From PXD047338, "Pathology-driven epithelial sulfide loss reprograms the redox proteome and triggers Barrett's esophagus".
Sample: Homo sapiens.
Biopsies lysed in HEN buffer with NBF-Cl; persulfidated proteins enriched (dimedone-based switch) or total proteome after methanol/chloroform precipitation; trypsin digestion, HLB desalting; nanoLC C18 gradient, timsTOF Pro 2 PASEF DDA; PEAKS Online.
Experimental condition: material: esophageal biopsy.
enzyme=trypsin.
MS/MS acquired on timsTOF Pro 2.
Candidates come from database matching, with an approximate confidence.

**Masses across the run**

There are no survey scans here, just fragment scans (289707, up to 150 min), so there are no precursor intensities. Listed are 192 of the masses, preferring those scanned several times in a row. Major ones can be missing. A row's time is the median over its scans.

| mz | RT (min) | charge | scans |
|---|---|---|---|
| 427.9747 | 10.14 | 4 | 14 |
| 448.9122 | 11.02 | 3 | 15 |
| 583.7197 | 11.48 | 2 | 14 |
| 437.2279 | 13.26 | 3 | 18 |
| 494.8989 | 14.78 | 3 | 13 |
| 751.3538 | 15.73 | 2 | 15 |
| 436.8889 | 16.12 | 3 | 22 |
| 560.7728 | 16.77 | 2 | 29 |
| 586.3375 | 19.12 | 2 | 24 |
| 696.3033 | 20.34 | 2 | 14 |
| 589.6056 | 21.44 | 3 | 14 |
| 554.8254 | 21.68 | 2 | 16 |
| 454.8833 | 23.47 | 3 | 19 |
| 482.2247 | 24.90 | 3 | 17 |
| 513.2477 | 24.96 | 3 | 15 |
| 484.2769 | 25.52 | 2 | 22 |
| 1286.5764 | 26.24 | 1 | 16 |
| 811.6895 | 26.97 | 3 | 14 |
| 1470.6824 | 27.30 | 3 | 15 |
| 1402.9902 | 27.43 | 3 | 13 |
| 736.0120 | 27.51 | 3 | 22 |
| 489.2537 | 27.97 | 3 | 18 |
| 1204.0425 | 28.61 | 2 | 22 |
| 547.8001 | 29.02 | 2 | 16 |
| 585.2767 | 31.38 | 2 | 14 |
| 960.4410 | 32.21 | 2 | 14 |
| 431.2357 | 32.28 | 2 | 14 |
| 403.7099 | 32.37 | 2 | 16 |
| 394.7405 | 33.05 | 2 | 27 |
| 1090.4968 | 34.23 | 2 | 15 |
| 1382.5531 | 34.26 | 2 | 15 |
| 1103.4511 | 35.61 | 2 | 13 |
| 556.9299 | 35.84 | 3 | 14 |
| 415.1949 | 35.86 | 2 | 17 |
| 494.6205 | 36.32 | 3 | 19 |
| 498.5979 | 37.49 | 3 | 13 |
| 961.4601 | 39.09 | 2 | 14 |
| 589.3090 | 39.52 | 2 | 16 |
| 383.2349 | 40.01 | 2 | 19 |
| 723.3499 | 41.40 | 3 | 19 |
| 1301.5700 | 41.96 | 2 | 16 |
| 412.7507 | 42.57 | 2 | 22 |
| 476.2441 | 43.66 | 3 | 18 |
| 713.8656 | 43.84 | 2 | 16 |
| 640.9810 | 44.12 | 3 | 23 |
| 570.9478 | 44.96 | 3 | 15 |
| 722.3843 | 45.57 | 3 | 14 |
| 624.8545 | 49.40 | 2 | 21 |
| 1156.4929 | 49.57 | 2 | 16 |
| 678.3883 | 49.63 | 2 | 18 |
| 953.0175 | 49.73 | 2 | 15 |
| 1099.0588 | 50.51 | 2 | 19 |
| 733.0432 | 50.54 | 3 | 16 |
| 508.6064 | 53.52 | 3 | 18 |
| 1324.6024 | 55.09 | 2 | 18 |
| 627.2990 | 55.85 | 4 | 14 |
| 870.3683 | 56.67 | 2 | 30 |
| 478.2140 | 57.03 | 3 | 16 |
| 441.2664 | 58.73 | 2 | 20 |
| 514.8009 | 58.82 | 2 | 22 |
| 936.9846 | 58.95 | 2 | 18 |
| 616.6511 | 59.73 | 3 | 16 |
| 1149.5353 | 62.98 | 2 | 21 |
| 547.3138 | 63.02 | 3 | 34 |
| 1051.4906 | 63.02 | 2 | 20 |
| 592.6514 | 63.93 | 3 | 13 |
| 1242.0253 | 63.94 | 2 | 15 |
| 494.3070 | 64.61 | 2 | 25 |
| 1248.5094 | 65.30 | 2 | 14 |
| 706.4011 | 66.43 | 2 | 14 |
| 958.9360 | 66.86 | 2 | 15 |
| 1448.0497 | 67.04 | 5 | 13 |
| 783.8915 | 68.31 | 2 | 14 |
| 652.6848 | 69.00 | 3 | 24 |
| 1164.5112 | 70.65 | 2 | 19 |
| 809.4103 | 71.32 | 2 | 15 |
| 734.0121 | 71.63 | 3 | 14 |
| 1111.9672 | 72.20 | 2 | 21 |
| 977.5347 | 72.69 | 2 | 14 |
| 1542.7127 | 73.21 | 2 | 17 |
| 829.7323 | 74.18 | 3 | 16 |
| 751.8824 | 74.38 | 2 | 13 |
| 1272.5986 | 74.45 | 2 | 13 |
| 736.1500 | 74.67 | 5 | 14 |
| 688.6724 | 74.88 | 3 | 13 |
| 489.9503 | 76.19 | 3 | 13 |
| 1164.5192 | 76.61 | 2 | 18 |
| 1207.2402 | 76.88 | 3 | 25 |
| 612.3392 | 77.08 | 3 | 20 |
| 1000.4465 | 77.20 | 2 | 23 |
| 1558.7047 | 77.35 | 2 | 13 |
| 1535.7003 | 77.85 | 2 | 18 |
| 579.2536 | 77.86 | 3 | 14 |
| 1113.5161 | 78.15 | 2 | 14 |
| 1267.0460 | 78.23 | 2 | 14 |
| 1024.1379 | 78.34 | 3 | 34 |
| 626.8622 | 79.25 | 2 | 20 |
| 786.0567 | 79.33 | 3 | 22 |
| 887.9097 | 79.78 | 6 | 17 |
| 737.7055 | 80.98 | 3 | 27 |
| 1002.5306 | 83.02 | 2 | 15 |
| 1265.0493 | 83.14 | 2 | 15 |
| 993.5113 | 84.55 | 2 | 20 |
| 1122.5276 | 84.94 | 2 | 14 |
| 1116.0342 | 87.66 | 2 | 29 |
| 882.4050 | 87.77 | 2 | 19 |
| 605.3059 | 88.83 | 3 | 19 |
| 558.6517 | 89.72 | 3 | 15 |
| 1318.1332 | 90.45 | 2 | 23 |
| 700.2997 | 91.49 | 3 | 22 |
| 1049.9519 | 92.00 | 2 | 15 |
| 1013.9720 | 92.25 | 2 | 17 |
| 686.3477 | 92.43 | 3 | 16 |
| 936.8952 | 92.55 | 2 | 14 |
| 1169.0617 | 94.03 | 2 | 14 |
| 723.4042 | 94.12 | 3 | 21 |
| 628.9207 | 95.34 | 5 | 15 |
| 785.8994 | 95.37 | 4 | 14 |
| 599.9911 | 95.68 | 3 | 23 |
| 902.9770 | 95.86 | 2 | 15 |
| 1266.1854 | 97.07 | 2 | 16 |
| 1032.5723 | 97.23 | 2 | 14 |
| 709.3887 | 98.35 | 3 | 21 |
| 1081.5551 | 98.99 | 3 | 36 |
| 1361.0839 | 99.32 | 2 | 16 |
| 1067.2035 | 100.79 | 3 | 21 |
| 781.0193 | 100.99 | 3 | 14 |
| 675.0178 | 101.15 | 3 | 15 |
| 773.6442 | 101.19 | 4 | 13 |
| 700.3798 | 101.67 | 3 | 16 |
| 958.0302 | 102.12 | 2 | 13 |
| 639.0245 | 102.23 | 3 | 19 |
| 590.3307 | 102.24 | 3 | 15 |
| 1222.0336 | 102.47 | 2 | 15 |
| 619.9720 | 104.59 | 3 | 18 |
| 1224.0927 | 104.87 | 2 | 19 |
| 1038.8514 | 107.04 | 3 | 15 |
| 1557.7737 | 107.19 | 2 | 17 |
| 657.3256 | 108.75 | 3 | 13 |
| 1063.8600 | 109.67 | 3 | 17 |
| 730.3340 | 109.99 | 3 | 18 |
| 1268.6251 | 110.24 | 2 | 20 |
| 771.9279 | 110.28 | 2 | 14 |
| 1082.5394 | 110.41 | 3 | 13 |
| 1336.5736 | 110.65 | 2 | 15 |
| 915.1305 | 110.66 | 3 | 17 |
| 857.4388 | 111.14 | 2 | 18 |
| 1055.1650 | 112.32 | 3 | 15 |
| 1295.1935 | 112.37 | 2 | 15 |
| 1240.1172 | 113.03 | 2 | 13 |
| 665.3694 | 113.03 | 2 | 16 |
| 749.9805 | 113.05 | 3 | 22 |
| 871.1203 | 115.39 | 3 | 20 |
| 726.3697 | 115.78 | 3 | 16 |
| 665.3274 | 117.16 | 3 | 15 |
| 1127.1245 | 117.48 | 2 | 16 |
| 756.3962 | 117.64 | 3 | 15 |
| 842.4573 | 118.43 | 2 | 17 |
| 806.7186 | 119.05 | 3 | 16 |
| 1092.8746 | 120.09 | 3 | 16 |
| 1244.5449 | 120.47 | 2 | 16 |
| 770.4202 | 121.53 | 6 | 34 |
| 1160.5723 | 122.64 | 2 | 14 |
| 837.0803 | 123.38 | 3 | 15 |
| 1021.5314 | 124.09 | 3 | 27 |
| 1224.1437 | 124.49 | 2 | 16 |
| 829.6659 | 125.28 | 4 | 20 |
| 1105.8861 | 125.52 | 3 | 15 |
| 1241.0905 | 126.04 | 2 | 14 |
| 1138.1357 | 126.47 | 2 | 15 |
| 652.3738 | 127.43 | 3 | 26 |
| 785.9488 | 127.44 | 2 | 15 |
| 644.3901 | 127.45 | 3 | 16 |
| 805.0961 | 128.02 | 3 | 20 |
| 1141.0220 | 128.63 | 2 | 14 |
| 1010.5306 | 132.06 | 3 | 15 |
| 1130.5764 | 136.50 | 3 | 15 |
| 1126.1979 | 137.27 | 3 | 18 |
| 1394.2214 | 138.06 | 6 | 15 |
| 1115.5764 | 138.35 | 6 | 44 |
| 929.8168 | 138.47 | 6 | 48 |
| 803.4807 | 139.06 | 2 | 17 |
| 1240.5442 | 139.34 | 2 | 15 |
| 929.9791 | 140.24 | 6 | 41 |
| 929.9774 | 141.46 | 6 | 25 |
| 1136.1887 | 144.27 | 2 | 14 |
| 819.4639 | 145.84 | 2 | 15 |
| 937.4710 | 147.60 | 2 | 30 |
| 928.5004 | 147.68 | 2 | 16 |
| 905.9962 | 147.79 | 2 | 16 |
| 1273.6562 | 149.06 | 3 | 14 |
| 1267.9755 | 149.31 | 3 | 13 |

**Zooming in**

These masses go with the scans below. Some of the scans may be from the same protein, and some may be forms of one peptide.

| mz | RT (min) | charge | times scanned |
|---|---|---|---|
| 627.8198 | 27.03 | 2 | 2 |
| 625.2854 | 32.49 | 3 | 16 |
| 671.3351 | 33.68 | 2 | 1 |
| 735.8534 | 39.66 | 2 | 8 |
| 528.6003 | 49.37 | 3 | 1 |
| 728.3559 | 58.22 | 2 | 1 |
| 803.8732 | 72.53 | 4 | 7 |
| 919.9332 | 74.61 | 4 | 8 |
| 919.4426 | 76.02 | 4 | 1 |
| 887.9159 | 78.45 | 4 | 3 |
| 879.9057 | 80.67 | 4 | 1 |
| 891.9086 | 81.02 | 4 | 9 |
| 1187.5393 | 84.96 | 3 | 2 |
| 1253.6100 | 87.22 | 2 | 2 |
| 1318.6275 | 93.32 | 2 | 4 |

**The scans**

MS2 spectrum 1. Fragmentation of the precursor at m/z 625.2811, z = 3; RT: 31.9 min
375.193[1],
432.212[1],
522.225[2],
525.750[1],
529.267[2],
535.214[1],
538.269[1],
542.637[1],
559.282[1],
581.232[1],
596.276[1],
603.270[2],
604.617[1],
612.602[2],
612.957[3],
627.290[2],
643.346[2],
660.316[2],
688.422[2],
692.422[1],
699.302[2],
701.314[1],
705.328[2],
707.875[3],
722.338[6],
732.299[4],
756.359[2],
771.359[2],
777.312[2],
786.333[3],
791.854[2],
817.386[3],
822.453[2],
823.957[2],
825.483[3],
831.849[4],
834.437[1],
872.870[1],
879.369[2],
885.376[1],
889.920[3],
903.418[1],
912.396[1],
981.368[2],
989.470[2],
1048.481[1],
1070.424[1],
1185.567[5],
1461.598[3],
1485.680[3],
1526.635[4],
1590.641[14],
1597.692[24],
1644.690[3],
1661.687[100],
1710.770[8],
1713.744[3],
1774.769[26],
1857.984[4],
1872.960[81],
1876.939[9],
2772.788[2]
Ion assignments: 375.193 y3 +AER, 522.225 y4 +M[+15.9949], 885.376 y7 +YEA, 1461.598 y11, 1590.641 y12 +E, 1661.687 y13 +A, 1774.769 y14 +L, 989.470 b8, 529.267 y5-CH4SO, 1597.692 y13-CH4SO, 1710.770 y14-CH4SO, 879.369 y14-NH3++
Suggested sequence: VLAEM[+31.9898]REQYEAM[+15.9949]AER - good, 85% / another sequence or form - speculative, 15%
Protein: Keratin, type I cytoskeletal 13 (KRT13, P13646) (or a close relative), a common contaminant

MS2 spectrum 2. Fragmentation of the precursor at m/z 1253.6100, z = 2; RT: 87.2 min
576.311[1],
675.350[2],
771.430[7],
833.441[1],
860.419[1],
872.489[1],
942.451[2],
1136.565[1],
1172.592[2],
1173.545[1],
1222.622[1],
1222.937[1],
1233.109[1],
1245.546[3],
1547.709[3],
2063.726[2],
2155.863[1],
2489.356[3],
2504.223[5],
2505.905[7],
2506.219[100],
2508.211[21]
Ion assignments: 771.430 y7, 872.489 y8 +T, 1547.709 y14, 1136.565 y21++, 675.350 b6, 860.419 b8 +GQ, 1172.592 b11 +VNV, 942.451 b9-NH3, 2506.219 precursor
Suggested sequence: FSNQVVGQVNVEM[+15.9949]DATPGIDLTR - good, 90%
Protein: Keratin, type I cytoskeletal 13 (KRT13, P13646) (or a close relative), a common contaminant

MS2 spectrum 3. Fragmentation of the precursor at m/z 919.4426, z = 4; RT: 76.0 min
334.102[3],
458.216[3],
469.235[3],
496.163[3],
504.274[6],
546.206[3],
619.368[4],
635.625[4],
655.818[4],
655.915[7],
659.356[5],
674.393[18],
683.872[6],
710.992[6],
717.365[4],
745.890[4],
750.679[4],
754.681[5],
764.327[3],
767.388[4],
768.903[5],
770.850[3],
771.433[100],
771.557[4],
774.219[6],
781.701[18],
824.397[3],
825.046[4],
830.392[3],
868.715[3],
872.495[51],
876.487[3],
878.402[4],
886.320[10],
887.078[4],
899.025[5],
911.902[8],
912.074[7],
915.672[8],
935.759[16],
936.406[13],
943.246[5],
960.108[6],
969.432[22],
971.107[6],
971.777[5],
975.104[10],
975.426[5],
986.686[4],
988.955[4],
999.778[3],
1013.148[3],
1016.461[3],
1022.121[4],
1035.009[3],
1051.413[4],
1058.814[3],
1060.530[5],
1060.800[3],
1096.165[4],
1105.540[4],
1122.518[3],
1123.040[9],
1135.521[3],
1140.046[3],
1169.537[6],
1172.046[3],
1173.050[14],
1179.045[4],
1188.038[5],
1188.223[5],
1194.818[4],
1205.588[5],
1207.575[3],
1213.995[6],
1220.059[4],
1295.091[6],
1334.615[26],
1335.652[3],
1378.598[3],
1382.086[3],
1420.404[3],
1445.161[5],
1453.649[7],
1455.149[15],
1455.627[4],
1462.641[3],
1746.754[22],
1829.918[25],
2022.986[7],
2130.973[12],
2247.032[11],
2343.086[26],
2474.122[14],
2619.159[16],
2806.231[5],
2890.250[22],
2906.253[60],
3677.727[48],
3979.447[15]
Ion assignments: no ion series assigned
Suggested sequence: none found

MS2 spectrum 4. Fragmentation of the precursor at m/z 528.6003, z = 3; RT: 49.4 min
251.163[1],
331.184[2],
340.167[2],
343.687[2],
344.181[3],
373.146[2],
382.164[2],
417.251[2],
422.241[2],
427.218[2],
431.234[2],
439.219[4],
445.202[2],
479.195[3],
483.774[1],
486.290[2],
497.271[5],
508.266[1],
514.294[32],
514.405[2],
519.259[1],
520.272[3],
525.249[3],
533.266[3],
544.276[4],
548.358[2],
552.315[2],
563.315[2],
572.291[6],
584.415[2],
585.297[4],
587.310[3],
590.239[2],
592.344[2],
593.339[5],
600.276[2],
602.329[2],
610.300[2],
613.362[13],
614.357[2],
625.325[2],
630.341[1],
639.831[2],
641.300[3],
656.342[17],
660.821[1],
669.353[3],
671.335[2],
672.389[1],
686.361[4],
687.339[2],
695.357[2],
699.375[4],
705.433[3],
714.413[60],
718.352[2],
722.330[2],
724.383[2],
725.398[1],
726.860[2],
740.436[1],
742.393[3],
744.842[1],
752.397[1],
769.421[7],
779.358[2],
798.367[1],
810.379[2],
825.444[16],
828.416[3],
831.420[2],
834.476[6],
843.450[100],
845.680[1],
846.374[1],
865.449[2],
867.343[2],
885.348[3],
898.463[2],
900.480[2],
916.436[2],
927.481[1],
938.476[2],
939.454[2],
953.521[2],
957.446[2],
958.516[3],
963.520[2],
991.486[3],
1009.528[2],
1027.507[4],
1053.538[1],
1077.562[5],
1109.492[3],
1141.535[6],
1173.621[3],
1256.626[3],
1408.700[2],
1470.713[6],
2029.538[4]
Ion assignments: 422.241 y3 +M[+15.9949]KK, 585.297 y4 +Y, 656.342 y5 +A, 769.421 y6 +L, 898.463 y7 +E, 1027.507 y8 +E, 1141.535 y9 +N, 671.335 y11++ +SL, 1470.713 y12 +E, 592.344 y5-CH4SO, 752.397 y6-NH3, 726.860 y12-H2O++
Suggested sequence: IESLNEELAYM[+15.9949]KK - good, 90%
Protein: Keratin, type I cytoskeletal 13 (KRT13, P13646) (or a close relative), a common contaminant

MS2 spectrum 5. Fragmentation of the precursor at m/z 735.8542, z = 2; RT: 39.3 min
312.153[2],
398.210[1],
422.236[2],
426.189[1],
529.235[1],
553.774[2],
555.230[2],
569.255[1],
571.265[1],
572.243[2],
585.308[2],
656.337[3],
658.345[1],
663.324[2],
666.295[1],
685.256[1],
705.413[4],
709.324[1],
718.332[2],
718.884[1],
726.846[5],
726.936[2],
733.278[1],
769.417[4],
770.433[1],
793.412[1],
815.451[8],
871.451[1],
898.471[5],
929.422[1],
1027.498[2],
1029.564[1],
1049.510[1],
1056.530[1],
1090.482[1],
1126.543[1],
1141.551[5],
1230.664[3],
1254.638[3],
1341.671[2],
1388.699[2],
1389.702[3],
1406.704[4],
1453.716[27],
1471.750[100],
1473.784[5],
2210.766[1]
Compared with scan 4, the neutral mass is about 113.09 Da lighter. Recurring here: scan 4's y3, y4, y5, y6, y7, y8 and y9.
Ion assignments: 422.236 y3 +M[+15.9949]KK, 585.308 y4 +Y, 656.337 y5 +A, 769.417 y6 +L, 898.471 y7 +E, 1027.498 y8 +E, 1141.551 y9 +N, 1254.638 y10 +L, 1341.671 y11 +S, 312.153 b3-H2O, 555.230 b5-H2O, 685.256 b6-NH3, 726.846 precursor-H2O++
Suggested sequence: ESLNEELAYM[+15.9949]KK - firm, 99%
Protein: Keratin, type I cytoskeletal 13 (KRT13, P13646) (or a close relative), a common contaminant

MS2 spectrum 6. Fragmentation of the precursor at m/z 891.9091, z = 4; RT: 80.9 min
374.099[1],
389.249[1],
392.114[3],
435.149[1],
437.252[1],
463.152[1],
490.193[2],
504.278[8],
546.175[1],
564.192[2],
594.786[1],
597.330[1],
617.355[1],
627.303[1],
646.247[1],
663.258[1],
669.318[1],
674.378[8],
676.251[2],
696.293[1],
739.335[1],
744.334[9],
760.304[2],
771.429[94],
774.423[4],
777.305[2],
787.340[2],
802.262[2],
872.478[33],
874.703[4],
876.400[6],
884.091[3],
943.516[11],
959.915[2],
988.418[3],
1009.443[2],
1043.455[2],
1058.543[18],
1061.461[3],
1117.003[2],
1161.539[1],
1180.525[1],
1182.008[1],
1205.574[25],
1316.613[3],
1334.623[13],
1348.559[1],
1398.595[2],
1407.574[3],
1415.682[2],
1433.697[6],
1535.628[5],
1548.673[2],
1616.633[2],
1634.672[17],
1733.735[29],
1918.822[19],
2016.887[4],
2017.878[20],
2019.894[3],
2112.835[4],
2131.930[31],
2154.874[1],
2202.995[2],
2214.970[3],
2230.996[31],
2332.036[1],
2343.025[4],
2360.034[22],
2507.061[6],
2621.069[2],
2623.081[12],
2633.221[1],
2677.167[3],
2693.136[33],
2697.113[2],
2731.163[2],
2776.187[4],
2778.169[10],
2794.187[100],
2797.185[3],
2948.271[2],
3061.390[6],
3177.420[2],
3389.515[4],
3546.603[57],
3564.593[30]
Against scan 2, this peptide measures about 1058.40 Da heavier. Recurring here: that scan's y7 and y8. Moved by the same mass: scan 2's b6 to 1733.735 (b14 here), b8 to 1918.822 (b16 here), b11 to 2230.996 (b19 here).
Ion assignments: 389.249 y3 +LTR, 504.278 y4 +D, 617.355 y5 +I, 674.378 y6 +G, 771.429 y7 +P, 872.478 y8 +T, 943.516 y9 +A, 1058.543 y10 +D, 1205.574 y11 +M[+15.9949], 1334.623 y12 +E, 1433.697 y13 +V, 802.262 b6, 1634.672 b13, 1733.735 b14 +V, 1918.822 b16 +GQ, 959.915 b16++, 2017.878 b17 +V, 1009.443 b17++, 2131.930 b18 +N, 2230.996 b19 +V, 744.334 b19+++, 2360.034 b20 +E, 1180.525 b20++, 787.340 b20+++, 2507.061 b21 +M[+15.9949], 874.703 b22+++ +D, 2693.136 b23 +A, 2794.187 b24 +T, 2948.271 b26 +PG, 594.786 y11-NH3++, 1316.613 y12-H2O, 1415.682 y13-H2O, 1616.633 b13-H2O, 2343.025 b20-NH3, 2776.187 b24-H2O, 2202.995 a19, 2332.036 a20, 3564.593 precursor, 435.149 internal M[+15.9949]DAT, 490.193 internal NVEM[+15.9949]
Suggested sequence: NHEEEM[+31.9898]KEFSNQVVGQVNVEM[+15.9949]DATPGIDLTR - fair, 80% / another sequence or form - speculative, 20%
Protein: Keratin, type I cytoskeletal 13 (KRT13, P13646) (or a close relative), a common contaminant, if the peptide is right

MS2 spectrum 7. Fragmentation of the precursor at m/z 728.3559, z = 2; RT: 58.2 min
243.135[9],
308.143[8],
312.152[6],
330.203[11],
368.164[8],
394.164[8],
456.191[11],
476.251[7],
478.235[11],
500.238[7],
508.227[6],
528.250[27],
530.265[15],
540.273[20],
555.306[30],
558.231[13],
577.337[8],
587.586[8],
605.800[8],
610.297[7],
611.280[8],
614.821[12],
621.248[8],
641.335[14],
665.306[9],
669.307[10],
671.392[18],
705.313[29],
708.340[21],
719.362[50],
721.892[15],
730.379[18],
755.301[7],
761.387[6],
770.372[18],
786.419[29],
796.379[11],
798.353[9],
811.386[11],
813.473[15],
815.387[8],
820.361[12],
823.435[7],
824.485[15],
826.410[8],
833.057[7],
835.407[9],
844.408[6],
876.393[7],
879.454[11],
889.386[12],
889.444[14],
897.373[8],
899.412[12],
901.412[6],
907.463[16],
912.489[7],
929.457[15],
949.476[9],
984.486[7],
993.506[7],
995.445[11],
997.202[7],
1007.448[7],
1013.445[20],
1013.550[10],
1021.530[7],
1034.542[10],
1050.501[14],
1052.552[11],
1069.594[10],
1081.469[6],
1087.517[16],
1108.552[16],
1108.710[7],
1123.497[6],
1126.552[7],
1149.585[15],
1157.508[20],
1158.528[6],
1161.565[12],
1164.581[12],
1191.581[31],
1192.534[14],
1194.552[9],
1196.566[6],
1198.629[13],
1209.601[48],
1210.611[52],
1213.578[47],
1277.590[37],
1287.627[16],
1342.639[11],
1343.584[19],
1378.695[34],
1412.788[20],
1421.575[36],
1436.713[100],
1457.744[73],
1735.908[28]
Compared with scan 4, the neutral mass is about 128.08 Da lighter. Moved by the same mass: scan 4's y5 to 528.250 (y4 here), y6 to 641.335 (y5 here), y7 to 770.372 (y6 here), y8 to 899.412 (y7 here), y9 to 1013.445 (y8 here).
Ion assignments: 528.250 y4, 641.335 y5 +L, 770.372 y6 +E, 899.412 y7 +E, 1013.445 y8 +N, 1126.552 y9 +L, 1213.578 y10 +S, 1342.639 y11 +E, 243.135 b2 +IE, 815.387 b7, 577.337 y5-CH4SO, 995.445 y8-H2O, 1108.552 y9-H2O, 1149.585 y10-CH4SO, 1196.566 y10-NH3, 312.152 b3-H2O, 540.273 b5-NH3, 669.307 b6-NH3, 798.353 b7-NH3, 719.362 precursor-H2O++
Suggested sequence: IESLNEELAYM[+15.9949]K - firm, 99%
Protein: Keratin, type I cytoskeletal 13 (KRT13, P13646) (or a close relative), a common contaminant

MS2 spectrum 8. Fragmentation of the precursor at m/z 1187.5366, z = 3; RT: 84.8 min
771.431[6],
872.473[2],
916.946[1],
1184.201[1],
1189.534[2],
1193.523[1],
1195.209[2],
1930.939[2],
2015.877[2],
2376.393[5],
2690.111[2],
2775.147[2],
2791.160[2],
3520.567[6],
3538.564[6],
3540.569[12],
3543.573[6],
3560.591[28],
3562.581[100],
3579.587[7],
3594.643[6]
Ion assignments: 771.431 y7, 872.473 y8 +T, 1930.939 y18
Suggested sequence: [+27.9949]-NHEEEMKEFSNQVVGQVNVEM[+15.9949]DATPGIDLTR - speculative, 15% / NHEEEMK[+27.9949]EFSNQVVGQVNVEM[+15.9949]DATPGIDLTR - speculative, 15% / NHEEEMKEFS[+27.9949]NQVVGQVNVEM[+15.9949]DATPGIDLTR - speculative, 5% / another sequence or form - fair, 65%
Protein: Keratin, type I cytoskeletal 13 (KRT13, P13646) (or a close relative), a common contaminant, if the peptide is right

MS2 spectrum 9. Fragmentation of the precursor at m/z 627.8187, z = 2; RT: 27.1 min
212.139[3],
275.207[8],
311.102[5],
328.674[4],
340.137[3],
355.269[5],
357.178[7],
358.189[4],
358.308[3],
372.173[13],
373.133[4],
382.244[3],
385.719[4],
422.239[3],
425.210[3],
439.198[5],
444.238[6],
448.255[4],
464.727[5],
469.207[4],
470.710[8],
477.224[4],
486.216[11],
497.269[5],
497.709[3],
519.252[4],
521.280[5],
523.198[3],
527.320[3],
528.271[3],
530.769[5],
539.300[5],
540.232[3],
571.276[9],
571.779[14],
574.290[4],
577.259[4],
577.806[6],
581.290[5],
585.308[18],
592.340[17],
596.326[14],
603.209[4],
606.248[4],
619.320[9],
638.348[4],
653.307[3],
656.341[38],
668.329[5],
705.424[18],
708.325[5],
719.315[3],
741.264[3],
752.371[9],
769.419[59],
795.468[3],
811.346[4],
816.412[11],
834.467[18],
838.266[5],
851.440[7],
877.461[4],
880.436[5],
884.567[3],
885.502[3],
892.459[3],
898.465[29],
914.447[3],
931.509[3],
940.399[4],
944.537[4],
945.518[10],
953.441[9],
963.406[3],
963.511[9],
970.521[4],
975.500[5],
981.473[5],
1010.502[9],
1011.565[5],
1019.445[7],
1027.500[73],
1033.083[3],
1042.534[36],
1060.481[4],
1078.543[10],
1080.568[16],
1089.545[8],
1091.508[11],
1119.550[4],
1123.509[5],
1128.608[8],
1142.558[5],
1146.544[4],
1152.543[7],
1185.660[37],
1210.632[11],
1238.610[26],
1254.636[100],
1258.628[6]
Compared with scan 5, this peptide measures about 216.07 Da lighter. Shared peaks include scan 5's y3, y4, y5, y6, y7 and y8.
Ion assignments: 275.207 y2 +KK, 422.239 y3 +M[+15.9949], 585.308 y4 +Y, 656.341 y5 +A, 328.674 y5++, 769.419 y6 +L, 898.465 y7 +E, 1027.500 y8 +E, 571.276 y9++ +N, 357.178 b3 +LNE, 486.216 b4 +E, 592.340 y5-CH4SO, 705.424 y6-CH4SO, 834.467 y7-CH4SO, 963.511 y8-CH4SO, 1010.502 y8-NH3, 581.290 b5-H2O, 653.307 b6-NH3, 963.406 b8-NH3, 1091.508 b9-NH3, 619.320 precursor-NH3++, 1254.636 precursor, 372.173 internal EEL, 373.133 internal NEE, 439.198 internal YM[+15.9949]K
Suggested sequence: LNEELAYM[+15.9949]KK - firm, 99%
Protein: Keratin, type I cytoskeletal 13 (KRT13, P13646) (or a close relative), a common contaminant

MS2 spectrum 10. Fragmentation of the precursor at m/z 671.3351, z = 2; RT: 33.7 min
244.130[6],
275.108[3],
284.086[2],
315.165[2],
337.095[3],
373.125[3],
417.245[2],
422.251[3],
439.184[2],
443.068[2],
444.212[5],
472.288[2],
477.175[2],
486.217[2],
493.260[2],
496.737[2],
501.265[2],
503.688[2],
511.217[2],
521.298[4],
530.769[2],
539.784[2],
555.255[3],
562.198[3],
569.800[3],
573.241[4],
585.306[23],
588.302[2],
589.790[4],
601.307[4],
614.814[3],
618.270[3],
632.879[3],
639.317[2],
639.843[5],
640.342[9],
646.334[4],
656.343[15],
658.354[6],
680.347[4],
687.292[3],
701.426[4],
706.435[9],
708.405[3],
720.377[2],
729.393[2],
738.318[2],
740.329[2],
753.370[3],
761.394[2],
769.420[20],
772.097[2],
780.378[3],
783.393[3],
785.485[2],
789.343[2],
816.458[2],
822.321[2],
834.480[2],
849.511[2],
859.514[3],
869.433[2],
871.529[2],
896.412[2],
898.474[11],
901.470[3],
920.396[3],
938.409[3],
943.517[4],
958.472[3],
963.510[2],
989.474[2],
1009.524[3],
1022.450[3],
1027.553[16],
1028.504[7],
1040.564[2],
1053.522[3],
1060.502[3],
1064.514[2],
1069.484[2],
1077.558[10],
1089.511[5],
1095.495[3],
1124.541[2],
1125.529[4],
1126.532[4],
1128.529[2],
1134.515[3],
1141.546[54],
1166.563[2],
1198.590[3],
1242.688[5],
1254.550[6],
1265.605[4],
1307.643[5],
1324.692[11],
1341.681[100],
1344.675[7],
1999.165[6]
Compared with scan 9, this peptide measures about 87.03 Da heavier. Shared peaks include scan 9's y4, y5, y6 and y7. Shifted by that mass: scan 9's b3 to 444.212 (b4 here), b4 to 573.241 (b5 here).
Ion assignments: 422.251 y3 +M[+15.9949]KK, 585.306 y4 +Y, 656.343 y5 +A, 769.420 y6 +L, 898.474 y7 +E, 1141.546 y9 +NE, 315.165 b3 +SLN, 444.212 b4 +E, 573.241 b5 +E, 639.317 y5-NH3, 963.510 y8-CH4SO, 1077.558 y9-CH4SO, 1124.541 y9-NH3, 486.217 internal LNEE
Suggested sequence: SLNEELAYM[+15.9949]KK - firm, 99%
Protein: Keratin, type I cytoskeletal 13 (KRT13, P13646) (or a close relative), a common contaminant

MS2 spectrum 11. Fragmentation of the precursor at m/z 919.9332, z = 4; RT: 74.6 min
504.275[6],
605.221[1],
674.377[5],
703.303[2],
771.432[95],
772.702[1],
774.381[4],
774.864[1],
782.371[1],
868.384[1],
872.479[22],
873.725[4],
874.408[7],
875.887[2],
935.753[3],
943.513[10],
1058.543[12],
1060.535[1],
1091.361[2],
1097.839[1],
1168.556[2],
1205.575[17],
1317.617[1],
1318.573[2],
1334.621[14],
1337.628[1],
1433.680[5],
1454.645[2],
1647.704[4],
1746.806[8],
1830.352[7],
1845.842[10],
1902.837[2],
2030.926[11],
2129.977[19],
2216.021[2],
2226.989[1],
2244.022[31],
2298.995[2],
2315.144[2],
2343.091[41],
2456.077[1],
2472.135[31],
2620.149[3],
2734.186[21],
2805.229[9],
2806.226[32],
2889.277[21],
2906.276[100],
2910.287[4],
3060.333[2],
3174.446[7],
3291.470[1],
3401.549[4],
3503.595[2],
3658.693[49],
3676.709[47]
Relative to scan 2, the neutral mass is about 1170.50 Da heavier. The peaks in common include that scan's y7 and y8. Moved by the same mass: scan 2's b6 to 1845.842 (b15 here), b8 to 2030.926 (b17 here), b11 to 2343.091 (b20 here).
Ion assignments: 504.275 y4, 674.377 y6 +GI, 771.432 y7 +P, 872.479 y8 +T, 943.513 y9 +A, 1058.543 y10 +D, 1205.575 y11 +M[+15.9949], 1334.621 y12 +E, 1433.680 y13 +V, 1318.573 b10, 703.303 b11++ +S, 1647.704 b13 +NQ, 1845.842 b15 +VV, 1902.837 b16 +G, 2030.926 b17 +Q, 2129.977 b18 +V, 2244.022 b19 +N, 2343.091 b20 +V, 2472.135 b21 +E, 873.725 b22+++ +M[+15.9949], 2734.186 b23 +D, 2805.229 b24 +A, 935.753 b24+++, 2906.276 b25 +T, 3060.333 b27 +PG, 3401.549 b30 +IDL, 2226.989 b19-NH3, 2889.277 b25-NH3, 2216.021 a19, 3676.709 precursor
Suggested sequence: KNHEEEM[+15.9949]KEFSNQVVGQVNVEM[+15.9949]DATPGIDLTR - firm, 99%
Protein: Keratin, type I cytoskeletal 13 (KRT13, P13646) (or a close relative), a common contaminant

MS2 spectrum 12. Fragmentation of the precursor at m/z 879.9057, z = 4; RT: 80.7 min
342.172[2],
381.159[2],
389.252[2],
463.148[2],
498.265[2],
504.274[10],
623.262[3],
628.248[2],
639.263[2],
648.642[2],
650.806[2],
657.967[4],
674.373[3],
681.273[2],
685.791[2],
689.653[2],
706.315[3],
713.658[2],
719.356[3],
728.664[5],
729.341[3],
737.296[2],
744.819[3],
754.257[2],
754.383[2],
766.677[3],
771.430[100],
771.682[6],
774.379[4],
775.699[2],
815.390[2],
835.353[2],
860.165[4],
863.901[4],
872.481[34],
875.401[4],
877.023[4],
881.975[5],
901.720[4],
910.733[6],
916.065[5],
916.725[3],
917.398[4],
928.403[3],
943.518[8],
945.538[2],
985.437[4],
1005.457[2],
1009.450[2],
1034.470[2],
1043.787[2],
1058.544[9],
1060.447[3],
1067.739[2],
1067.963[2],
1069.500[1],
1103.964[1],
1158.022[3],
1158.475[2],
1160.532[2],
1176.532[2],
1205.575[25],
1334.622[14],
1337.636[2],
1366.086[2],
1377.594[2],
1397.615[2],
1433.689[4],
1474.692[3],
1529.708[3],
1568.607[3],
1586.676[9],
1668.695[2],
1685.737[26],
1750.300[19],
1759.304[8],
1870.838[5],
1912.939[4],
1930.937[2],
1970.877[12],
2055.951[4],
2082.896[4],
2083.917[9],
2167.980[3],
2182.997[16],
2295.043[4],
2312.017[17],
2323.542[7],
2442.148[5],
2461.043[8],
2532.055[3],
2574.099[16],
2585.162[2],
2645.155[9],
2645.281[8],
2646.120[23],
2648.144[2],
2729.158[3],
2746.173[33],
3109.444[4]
Against scan 11, this peptide measures about 160.11 Da lighter. Recurring here: that scan's y4, y6, y7, y8, y9 and y10. Shifted by that mass: scan 11's b23 to 2574.099 (b22 here), b24 to 2645.155 (b23 here), b25 to 2746.173 (b24 here).
Ion assignments: 389.252 y3 +LTR, 504.274 y4 +D, 674.373 y6 +GI, 771.430 y7 +P, 872.481 y8 +T, 943.518 y9 +A, 1058.544 y10 +D, 381.159 b3 +NHE, 2574.099 b22, 2645.155 b23 +A, 2746.173 b24 +T, 916.065 b24+++, 650.806 y12-H2O++, 2082.896 b18-NH3, 2729.158 b24-NH3, 875.401 precursor-H2O++++
Suggested sequence: NHEEEMKEFSNQVVGQVNVEMDATPGIDLTR - good, 90%
Protein: Keratin, type I cytoskeletal 13 (KRT13, P13646) (or a close relative), a common contaminant

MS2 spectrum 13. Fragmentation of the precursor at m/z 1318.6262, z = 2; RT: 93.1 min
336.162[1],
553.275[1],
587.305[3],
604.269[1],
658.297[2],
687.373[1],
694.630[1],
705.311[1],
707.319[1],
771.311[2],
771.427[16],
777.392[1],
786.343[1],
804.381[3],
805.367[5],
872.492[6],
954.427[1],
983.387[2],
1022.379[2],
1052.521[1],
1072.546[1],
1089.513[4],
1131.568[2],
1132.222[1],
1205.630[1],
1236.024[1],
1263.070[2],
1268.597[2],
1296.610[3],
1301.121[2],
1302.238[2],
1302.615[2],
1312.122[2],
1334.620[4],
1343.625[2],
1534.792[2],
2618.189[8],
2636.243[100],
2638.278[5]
Against scan 2, this peptide measures about 130.03 Da heavier. Recurring here: that scan's y7 and y8. Shifted by that mass: that scan's b11 to 1302.615 (b12 here).
Ion assignments: 771.427 y7, 872.492 y8 +T, 1334.620 y12, 705.311 b6, 804.381 b7 +V, 1089.513 b10 +GQ[+0.9840]V, 1302.615 b12 +NV
Suggested sequence: EFSNQVVGQ[+0.9840]VNVEM[+15.9949]DATPGIDLTR - tentative, 50% / EFSNQVVGQVN[+0.9840]VEM[+15.9949]DATPGIDLTR - speculative, 15% / EFSN[+0.9840]QVVGQVNVEM[+15.9949]DATPGIDLTR - speculative, 5% / another sequence or form - speculative, 30%
Protein: Keratin, type I cytoskeletal 13 (KRT13, P13646) (or a close relative), a common contaminant, if the peptide is right

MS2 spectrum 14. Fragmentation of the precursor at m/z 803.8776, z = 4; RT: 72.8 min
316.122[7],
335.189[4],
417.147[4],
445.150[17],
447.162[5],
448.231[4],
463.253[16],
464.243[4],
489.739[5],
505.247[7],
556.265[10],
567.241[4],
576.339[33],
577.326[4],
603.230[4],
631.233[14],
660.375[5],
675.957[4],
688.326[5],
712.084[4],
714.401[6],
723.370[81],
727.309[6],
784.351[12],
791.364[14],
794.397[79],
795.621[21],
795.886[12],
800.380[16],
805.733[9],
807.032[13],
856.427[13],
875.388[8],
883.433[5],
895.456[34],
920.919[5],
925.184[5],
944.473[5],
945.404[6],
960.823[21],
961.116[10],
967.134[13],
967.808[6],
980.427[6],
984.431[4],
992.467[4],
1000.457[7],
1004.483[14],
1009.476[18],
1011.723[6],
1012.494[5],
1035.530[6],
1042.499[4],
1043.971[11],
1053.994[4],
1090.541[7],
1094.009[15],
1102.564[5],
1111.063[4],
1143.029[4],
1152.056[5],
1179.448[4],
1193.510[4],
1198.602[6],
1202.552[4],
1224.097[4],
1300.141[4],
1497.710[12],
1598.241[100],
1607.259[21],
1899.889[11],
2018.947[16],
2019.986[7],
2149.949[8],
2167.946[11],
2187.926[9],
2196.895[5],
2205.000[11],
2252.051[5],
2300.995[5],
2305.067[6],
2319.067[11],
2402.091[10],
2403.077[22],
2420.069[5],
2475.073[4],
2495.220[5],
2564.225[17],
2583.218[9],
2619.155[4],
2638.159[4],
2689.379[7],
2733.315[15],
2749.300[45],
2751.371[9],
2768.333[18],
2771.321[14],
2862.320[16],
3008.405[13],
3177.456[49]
Ion assignments: 335.189 y3 +TSK, 463.253 y4 +Q, 576.339 y5 +I, 723.370 y6 +M[+15.9949], 794.397 y7 +A, 895.456 y8 +T, 448.231 y8++, 505.247 y9++ +N, 2768.333 y24, 1009.476 y26+++ +EE, 445.150 b4, 631.233 b5 +W, 807.032 b21+++, 992.467 y9-NH3, 1090.541 y20-NH3++, 2564.225 y23-H2O, 2751.371 y24-NH3, 3008.405 y26-H2O, 1094.009 b19-NH3++, 2300.995 b20-NH3, 2402.091 b21-NH3, 2619.155 b23-H2O, 2403.077 b21-NH3 isotope
Suggested sequence: DAEEWFHTKSAELN[+0.9840]KEVSTNTAM[+15.9949]IQTSK - tentative, 55% / DAEEWFHTKSAELNKEVSTNTAM[+15.9949]IQTSK with an M+1 precursor - speculative, 15% / another sequence or form - speculative, 30%
Protein: Keratin, type I cytoskeletal 13 (KRT13, P13646) (or a close relative), a common contaminant, if the peptide is right

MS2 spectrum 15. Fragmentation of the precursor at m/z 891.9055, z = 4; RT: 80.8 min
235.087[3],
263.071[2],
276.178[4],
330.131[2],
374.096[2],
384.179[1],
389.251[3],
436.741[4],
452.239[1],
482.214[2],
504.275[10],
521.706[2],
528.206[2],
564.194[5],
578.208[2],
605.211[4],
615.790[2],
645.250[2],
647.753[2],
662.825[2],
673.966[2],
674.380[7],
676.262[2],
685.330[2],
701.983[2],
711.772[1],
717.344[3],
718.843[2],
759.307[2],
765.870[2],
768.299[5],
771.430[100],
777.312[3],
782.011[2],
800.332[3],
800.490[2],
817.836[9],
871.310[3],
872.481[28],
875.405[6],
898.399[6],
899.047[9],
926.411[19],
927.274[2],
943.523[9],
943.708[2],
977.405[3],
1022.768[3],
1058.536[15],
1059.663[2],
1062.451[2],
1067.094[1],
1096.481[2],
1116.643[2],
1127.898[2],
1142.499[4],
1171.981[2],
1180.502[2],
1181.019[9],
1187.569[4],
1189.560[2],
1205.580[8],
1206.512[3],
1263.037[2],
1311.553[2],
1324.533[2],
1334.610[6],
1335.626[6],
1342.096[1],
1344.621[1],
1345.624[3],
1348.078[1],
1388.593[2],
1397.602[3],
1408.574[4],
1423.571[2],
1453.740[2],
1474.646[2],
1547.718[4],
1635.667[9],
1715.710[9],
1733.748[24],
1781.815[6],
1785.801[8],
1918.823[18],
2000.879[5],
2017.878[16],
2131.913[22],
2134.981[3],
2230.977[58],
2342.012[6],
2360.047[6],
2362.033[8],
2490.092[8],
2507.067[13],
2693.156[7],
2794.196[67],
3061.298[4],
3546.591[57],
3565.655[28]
Compared with scan 12, the neutral mass is about 48.00 Da heavier. The peaks in common include that scan's y3, y4, y6, y7, y8, y9 and y10. Shifted by that mass: scan 12's b23 to 2693.156, b24 to 2794.196.
Ion assignments: 389.251 y3 +LTR, 504.275 y4 +D, 674.380 y6 +GI, 771.430 y7 +P, 872.481 y8 +T, 436.741 y8++, 943.523 y9 +A, 1058.536 y10 +D, 1205.580 y11 +M[+15.9949], 1334.610 y12 +E, 717.344 y13++ +V, 1547.718 y14 +N, 768.299 b12++, 817.836 b13++ +V, 1733.748 b14 +V, 1918.823 b16 +GQ, 2017.878 b17 +V, 2131.913 b18 +N, 2230.977 b19 +V, 2360.047 b20 +E, 2507.067 b21 +M[+15.9949], 1311.553 b22++ +D, 2693.156 b23 +A, 898.399 b23+++, 2794.196 b24 +T, 1397.602 b24++, 1474.646 b26++ +PG, 3061.298 b27 +I, 1187.569 y11-H2O, 765.870 y14-NH3++, 235.087 b2-NH3, 759.307 b12-H2O++, 1715.710 b14-H2O, 2000.879 b17-NH3, 2342.012 b20-H2O, 2490.092 b21-NH3, 1388.593 b24-H2O++
Suggested sequence: NHEEEM[+31.9898]KEFSNQVVGQVNVEM[+15.9949]DATPGIDLTR - fair, 80% / another sequence or form - speculative, 20%
Protein: Keratin, type I cytoskeletal 13 (KRT13, P13646) (or a close relative), a common contaminant, if the peptide is right

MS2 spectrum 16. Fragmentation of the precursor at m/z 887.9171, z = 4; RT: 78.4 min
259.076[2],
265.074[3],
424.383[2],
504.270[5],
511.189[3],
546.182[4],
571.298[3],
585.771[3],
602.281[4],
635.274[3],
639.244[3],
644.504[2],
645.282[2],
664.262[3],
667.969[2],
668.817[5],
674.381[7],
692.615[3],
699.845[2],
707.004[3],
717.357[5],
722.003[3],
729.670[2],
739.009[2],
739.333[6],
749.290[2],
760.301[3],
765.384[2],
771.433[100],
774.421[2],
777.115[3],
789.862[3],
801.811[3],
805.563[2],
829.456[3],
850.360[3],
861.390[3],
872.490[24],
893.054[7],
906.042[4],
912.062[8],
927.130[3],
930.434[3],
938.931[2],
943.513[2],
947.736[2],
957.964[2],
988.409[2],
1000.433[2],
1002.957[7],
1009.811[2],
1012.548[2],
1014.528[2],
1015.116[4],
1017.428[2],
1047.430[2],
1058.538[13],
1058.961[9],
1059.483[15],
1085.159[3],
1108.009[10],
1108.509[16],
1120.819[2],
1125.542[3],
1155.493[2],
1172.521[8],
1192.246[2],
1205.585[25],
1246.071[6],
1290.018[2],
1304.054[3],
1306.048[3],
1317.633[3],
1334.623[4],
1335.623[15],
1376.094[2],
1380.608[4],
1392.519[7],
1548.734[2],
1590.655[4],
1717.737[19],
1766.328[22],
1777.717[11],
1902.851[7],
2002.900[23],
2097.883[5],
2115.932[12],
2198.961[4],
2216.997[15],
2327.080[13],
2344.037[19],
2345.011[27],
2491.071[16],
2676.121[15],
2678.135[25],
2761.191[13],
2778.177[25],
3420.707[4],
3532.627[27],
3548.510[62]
Compared with scan 12, the neutral mass is about 32.05 Da heavier. Recurring here: that scan's y4, y6, y7, y8, y9 and y10. Moved by the same mass: that scan's b24 to 2778.177.
Ion assignments: 504.270 y4, 674.381 y6 +GI, 771.433 y7 +P, 872.490 y8 +T, 943.513 y9 +A, 1058.538 y10 +D, 1205.585 y11 +M[+15.9949], 1334.623 y12 +E, 717.357 y13++ +V, 639.244 b5, 760.301 b12++, 1717.737 b14 +VV, 1902.851 b16 +GQ, 667.969 b17+++ +V, 2115.932 b18 +N, 1108.009 b19++ +V, 739.009 b19+++, 2344.037 b20 +E, 1172.521 b20++, 2491.071 b21 +M[+15.9949], 1246.071 b21++, 893.054 b23+++ +DA, 2778.177 b24 +T, 850.360 b14-H2O++, 2761.191 b24-NH3, 1380.608 b24-H2O++, 1108.509 b19++ isotope
Suggested sequence: NHEEEM[+15.9949]KEFSNQVVGQVNVEM[+15.9949]DATPGIDLTR - good, 90%
Protein: Keratin, type I cytoskeletal 13 (KRT13, P13646) (or a close relative), a common contaminant

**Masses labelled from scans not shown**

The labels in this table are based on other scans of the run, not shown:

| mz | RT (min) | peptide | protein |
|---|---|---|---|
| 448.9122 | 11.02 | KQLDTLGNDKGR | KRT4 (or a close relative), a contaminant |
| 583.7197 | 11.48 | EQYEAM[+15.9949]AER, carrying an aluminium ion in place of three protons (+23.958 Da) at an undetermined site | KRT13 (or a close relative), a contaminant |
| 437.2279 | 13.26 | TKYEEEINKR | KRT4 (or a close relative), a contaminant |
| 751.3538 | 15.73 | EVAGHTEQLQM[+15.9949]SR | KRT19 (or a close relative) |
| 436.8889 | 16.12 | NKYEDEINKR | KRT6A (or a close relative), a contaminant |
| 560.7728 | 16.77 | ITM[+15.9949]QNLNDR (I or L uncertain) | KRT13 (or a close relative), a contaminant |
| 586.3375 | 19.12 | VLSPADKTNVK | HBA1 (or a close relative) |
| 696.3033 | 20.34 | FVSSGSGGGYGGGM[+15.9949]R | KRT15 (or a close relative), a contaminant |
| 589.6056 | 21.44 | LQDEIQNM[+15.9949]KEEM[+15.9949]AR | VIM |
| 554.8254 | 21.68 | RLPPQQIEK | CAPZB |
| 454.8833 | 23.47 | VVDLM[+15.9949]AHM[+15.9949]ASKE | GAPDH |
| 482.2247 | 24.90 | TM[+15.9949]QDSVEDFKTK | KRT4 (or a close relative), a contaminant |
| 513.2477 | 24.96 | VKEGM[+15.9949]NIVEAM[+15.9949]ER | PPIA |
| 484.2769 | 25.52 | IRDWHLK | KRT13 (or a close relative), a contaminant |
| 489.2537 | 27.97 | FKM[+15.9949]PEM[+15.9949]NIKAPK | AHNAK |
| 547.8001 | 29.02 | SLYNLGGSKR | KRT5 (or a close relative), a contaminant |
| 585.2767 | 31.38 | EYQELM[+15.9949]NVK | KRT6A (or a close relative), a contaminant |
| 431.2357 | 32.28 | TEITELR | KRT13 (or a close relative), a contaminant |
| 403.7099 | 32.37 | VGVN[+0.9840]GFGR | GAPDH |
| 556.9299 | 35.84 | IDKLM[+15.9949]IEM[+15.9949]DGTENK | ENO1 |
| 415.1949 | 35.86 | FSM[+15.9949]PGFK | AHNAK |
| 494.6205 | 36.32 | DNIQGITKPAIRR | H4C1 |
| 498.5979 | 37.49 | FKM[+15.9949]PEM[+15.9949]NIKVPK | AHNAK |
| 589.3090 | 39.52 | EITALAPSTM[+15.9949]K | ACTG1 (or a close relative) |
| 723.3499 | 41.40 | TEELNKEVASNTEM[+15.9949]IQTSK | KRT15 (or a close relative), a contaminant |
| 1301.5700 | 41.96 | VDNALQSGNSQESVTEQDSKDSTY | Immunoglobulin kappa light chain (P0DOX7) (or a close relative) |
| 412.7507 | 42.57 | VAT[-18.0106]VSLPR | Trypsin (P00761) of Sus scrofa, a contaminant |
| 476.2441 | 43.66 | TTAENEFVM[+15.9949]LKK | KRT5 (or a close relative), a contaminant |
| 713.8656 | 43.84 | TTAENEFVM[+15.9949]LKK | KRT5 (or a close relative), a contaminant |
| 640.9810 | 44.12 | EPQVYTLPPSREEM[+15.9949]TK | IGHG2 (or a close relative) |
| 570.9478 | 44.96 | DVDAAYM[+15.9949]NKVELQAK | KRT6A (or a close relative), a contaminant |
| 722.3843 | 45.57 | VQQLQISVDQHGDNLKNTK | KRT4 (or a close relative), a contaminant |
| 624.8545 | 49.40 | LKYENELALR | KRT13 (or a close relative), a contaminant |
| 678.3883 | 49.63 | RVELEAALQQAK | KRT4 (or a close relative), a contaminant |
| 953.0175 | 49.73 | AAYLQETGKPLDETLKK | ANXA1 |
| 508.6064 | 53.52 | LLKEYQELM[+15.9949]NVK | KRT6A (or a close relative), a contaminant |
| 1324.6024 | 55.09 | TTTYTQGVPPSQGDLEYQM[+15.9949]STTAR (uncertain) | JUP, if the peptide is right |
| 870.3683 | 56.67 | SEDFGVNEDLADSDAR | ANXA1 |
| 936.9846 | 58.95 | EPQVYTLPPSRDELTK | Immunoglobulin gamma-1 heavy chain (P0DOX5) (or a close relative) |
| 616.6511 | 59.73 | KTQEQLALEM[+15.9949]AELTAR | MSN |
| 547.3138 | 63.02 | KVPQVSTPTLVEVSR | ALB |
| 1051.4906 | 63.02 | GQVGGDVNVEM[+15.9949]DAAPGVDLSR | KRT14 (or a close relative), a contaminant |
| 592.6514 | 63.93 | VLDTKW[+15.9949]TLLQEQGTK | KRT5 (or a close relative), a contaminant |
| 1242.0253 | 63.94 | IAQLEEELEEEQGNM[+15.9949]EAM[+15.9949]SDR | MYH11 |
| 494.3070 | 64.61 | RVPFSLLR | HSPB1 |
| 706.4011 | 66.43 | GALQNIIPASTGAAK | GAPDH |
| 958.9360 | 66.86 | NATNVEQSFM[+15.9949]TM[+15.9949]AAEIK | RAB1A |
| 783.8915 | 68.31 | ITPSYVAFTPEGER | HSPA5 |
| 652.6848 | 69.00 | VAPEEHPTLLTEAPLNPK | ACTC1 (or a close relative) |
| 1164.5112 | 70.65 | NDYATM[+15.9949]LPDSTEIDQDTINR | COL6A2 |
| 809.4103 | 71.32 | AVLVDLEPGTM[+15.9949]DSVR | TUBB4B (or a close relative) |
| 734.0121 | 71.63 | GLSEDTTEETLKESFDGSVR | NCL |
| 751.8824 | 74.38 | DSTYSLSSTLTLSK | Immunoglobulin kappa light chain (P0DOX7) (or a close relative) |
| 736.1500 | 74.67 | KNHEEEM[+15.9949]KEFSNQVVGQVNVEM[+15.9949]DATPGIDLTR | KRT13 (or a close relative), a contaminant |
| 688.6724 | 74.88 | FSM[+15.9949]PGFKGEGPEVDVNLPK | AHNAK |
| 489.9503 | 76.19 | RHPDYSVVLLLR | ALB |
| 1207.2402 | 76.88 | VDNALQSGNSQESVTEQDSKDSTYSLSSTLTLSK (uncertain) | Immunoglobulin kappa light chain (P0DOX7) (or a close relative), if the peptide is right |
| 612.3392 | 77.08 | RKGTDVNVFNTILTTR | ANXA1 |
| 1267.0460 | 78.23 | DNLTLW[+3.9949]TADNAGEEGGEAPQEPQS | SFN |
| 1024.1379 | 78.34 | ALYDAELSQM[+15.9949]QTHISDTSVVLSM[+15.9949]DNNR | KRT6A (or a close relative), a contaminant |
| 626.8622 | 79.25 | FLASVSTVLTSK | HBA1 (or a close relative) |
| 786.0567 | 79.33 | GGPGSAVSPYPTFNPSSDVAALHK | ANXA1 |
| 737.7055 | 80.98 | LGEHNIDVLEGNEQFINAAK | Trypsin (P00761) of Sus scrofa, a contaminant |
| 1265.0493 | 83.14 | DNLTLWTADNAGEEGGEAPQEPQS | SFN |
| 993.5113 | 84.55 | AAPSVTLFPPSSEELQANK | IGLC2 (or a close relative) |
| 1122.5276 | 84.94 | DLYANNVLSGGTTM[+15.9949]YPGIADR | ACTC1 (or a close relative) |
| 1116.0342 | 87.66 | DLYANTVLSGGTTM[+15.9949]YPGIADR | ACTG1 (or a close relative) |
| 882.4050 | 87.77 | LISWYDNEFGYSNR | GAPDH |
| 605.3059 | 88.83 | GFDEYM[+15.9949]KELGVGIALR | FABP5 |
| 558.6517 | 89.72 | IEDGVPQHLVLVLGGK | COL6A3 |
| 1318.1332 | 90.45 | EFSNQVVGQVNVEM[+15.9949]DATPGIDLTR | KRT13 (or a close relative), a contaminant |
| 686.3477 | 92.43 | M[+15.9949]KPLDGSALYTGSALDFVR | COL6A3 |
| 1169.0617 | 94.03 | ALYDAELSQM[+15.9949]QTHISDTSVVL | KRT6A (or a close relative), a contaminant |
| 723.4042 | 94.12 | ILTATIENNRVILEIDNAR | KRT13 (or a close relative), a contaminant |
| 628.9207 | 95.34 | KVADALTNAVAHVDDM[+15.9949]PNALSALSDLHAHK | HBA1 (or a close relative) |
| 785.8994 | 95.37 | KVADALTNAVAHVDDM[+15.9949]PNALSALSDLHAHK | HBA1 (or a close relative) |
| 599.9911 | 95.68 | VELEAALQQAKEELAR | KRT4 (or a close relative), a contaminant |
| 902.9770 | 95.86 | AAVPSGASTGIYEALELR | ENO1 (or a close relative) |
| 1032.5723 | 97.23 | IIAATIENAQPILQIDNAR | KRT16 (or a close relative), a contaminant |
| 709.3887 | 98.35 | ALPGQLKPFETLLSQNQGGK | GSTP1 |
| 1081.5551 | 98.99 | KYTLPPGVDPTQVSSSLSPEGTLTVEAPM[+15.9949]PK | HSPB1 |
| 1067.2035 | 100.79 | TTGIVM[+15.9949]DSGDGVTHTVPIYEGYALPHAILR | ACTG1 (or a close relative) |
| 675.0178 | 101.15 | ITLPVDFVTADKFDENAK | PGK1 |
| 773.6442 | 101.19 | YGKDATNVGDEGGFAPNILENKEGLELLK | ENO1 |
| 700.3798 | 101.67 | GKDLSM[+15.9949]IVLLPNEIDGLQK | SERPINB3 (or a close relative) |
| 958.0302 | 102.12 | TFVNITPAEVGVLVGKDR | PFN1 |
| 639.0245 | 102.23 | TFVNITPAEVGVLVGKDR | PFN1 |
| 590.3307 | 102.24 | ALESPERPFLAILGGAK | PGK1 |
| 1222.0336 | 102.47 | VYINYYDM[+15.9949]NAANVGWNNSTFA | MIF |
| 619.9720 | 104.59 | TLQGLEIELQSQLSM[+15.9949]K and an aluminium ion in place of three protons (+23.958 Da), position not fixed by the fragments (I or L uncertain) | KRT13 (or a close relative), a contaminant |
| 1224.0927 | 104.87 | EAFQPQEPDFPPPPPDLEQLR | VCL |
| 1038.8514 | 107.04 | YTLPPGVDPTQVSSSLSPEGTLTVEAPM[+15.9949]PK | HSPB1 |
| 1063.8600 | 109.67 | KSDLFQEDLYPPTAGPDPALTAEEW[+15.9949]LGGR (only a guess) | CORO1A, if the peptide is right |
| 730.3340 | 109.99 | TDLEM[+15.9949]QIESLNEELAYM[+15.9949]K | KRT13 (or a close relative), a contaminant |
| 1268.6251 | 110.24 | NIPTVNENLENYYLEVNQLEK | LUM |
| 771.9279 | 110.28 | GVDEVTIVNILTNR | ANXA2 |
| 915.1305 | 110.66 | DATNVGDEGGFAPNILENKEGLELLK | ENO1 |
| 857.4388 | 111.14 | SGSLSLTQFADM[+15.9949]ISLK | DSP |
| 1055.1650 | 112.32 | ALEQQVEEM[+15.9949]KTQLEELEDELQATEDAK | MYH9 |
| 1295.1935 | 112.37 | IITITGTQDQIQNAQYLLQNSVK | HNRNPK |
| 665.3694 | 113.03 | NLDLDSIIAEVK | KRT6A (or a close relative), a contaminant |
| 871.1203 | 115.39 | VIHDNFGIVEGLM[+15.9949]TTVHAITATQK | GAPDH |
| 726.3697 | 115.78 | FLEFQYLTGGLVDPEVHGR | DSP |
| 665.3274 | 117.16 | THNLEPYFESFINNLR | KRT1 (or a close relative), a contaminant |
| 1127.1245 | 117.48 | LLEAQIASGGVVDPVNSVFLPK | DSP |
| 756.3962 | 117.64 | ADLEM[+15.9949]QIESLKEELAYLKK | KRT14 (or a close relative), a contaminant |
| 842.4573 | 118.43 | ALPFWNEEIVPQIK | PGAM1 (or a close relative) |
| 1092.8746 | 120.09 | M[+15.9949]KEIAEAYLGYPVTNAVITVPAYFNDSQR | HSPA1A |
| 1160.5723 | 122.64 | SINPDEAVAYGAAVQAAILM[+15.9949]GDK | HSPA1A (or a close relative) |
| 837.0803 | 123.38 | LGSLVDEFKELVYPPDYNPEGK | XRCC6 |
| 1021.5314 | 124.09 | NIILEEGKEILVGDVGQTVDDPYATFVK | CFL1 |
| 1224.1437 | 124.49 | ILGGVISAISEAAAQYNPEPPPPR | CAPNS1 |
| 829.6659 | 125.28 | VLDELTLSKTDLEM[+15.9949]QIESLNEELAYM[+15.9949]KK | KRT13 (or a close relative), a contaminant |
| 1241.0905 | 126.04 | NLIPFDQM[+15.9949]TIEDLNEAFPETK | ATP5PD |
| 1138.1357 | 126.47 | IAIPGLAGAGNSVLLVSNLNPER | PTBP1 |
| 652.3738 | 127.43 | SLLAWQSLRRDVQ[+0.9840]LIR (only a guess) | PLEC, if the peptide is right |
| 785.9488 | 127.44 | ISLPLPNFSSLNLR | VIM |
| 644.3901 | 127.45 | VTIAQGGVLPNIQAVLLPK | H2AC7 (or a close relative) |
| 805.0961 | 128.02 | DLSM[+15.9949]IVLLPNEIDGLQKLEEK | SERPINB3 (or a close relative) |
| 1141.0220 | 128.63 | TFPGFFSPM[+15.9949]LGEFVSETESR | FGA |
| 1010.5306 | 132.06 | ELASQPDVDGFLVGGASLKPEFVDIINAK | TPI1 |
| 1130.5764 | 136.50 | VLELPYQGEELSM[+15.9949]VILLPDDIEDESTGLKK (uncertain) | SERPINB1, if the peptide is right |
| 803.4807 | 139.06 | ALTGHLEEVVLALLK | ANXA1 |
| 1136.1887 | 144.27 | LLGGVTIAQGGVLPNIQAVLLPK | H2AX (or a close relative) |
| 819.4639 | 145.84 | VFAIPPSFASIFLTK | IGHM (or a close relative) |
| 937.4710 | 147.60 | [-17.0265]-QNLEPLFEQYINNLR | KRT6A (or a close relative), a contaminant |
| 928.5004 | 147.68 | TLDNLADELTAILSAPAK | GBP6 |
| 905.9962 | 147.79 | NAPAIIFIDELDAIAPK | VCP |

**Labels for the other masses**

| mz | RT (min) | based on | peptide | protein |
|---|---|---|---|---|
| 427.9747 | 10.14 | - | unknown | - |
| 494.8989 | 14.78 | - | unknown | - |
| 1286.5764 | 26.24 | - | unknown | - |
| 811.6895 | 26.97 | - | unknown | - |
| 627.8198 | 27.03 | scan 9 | LNEELAYM[+15.9949]KK | KRT13 (or a close relative), a contaminant |
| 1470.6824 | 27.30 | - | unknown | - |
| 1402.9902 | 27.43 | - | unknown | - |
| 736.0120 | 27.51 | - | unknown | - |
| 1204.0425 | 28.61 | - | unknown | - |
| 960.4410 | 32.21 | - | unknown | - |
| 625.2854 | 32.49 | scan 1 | VLAEM[+31.9898]REQYEAM[+15.9949]AER | KRT13 (or a close relative), a contaminant |
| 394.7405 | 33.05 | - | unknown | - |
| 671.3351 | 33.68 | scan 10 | SLNEELAYM[+15.9949]KK | KRT13 (or a close relative), a contaminant |
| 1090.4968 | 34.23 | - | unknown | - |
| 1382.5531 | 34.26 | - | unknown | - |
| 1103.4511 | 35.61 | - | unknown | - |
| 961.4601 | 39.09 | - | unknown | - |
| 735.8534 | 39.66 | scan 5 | ESLNEELAYM[+15.9949]KK | KRT13 (or a close relative), a contaminant |
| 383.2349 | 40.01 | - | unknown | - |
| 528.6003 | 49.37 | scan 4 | IESLNEELAYM[+15.9949]KK | KRT13 (or a close relative), a contaminant |
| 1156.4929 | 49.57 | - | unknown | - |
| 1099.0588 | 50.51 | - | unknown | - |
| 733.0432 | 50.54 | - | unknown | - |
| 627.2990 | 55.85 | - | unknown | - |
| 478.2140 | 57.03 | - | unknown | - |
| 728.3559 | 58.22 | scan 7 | IESLNEELAYM[+15.9949]K | KRT13 (or a close relative), a contaminant |
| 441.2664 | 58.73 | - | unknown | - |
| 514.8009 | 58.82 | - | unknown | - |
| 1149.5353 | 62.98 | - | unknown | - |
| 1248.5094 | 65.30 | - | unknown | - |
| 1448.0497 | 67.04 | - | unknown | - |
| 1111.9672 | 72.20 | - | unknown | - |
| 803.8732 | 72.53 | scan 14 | DAEEWFHTKSAELN[+0.9840]KEVSTNTAM[+15.9949]IQTSK (uncertain) | KRT13 (or a close relative), a contaminant, if the peptide is right |
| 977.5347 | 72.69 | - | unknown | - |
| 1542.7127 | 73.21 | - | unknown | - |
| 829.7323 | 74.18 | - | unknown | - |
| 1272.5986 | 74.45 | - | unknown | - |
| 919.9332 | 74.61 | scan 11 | KNHEEEM[+15.9949]KEFSNQVVGQVNVEM[+15.9949]DATPGIDLTR | KRT13 (or a close relative), a contaminant |
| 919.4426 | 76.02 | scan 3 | unknown | - |
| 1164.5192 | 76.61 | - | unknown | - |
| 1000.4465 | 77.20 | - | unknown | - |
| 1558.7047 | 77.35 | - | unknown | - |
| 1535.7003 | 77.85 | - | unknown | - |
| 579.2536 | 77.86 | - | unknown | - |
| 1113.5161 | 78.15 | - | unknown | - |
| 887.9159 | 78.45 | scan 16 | NHEEEM[+15.9949]KEFSNQVVGQVNVEM[+15.9949]DATPGIDLTR | KRT13 (or a close relative), a contaminant |
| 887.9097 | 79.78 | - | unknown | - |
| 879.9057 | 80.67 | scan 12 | NHEEEMKEFSNQVVGQVNVEMDATPGIDLTR | KRT13 (or a close relative), a contaminant |
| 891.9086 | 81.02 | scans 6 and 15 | NHEEEM[+31.9898]KEFSNQVVGQVNVEM[+15.9949]DATPGIDLTR (uncertain) | KRT13 (or a close relative), a contaminant, if the peptide is right |
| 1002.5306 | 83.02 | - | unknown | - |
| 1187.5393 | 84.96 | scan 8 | [+27.9949]-NHEEEMKEFSNQVVGQVNVEM[+15.9949]DATPGIDLTR (only a guess) | KRT13 (or a close relative), a contaminant, if the peptide is right |
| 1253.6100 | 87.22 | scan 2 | FSNQVVGQVNVEM[+15.9949]DATPGIDLTR | KRT13 (or a close relative), a contaminant |
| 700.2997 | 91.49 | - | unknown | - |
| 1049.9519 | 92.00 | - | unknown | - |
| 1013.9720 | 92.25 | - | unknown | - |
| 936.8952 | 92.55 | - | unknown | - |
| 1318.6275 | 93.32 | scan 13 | EFSNQVVGQ[+0.9840]VNVEM[+15.9949]DATPGIDLTR (uncertain) | KRT13 (or a close relative), a contaminant, if the peptide is right |
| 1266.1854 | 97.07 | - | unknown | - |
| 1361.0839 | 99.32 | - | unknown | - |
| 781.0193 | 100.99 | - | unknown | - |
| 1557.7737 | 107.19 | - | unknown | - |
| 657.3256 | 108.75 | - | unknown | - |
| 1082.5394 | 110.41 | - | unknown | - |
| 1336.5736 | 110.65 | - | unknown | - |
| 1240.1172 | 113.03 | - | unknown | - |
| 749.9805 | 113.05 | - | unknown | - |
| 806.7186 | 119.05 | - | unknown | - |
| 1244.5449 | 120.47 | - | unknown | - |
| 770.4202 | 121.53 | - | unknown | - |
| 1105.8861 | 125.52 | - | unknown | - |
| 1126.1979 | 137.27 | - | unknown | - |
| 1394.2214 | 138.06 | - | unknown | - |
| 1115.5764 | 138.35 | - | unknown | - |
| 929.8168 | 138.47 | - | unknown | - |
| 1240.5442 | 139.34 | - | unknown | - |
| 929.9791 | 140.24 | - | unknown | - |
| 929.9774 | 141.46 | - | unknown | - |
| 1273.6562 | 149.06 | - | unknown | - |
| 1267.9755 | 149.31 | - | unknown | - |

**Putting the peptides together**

- Scans 1, 2, 4, 5, 7, 9, 10, 11, 12 and 16: 9 peptides of Keratin, type I cytoskeletal 13 (KRT13, P13646), a common contaminant. These scans cover residues 229-287 of its 458 residues. 5 of the peptides could also come from a close relative. Scans 6, 8, 13, 14 and 15 may belong here too.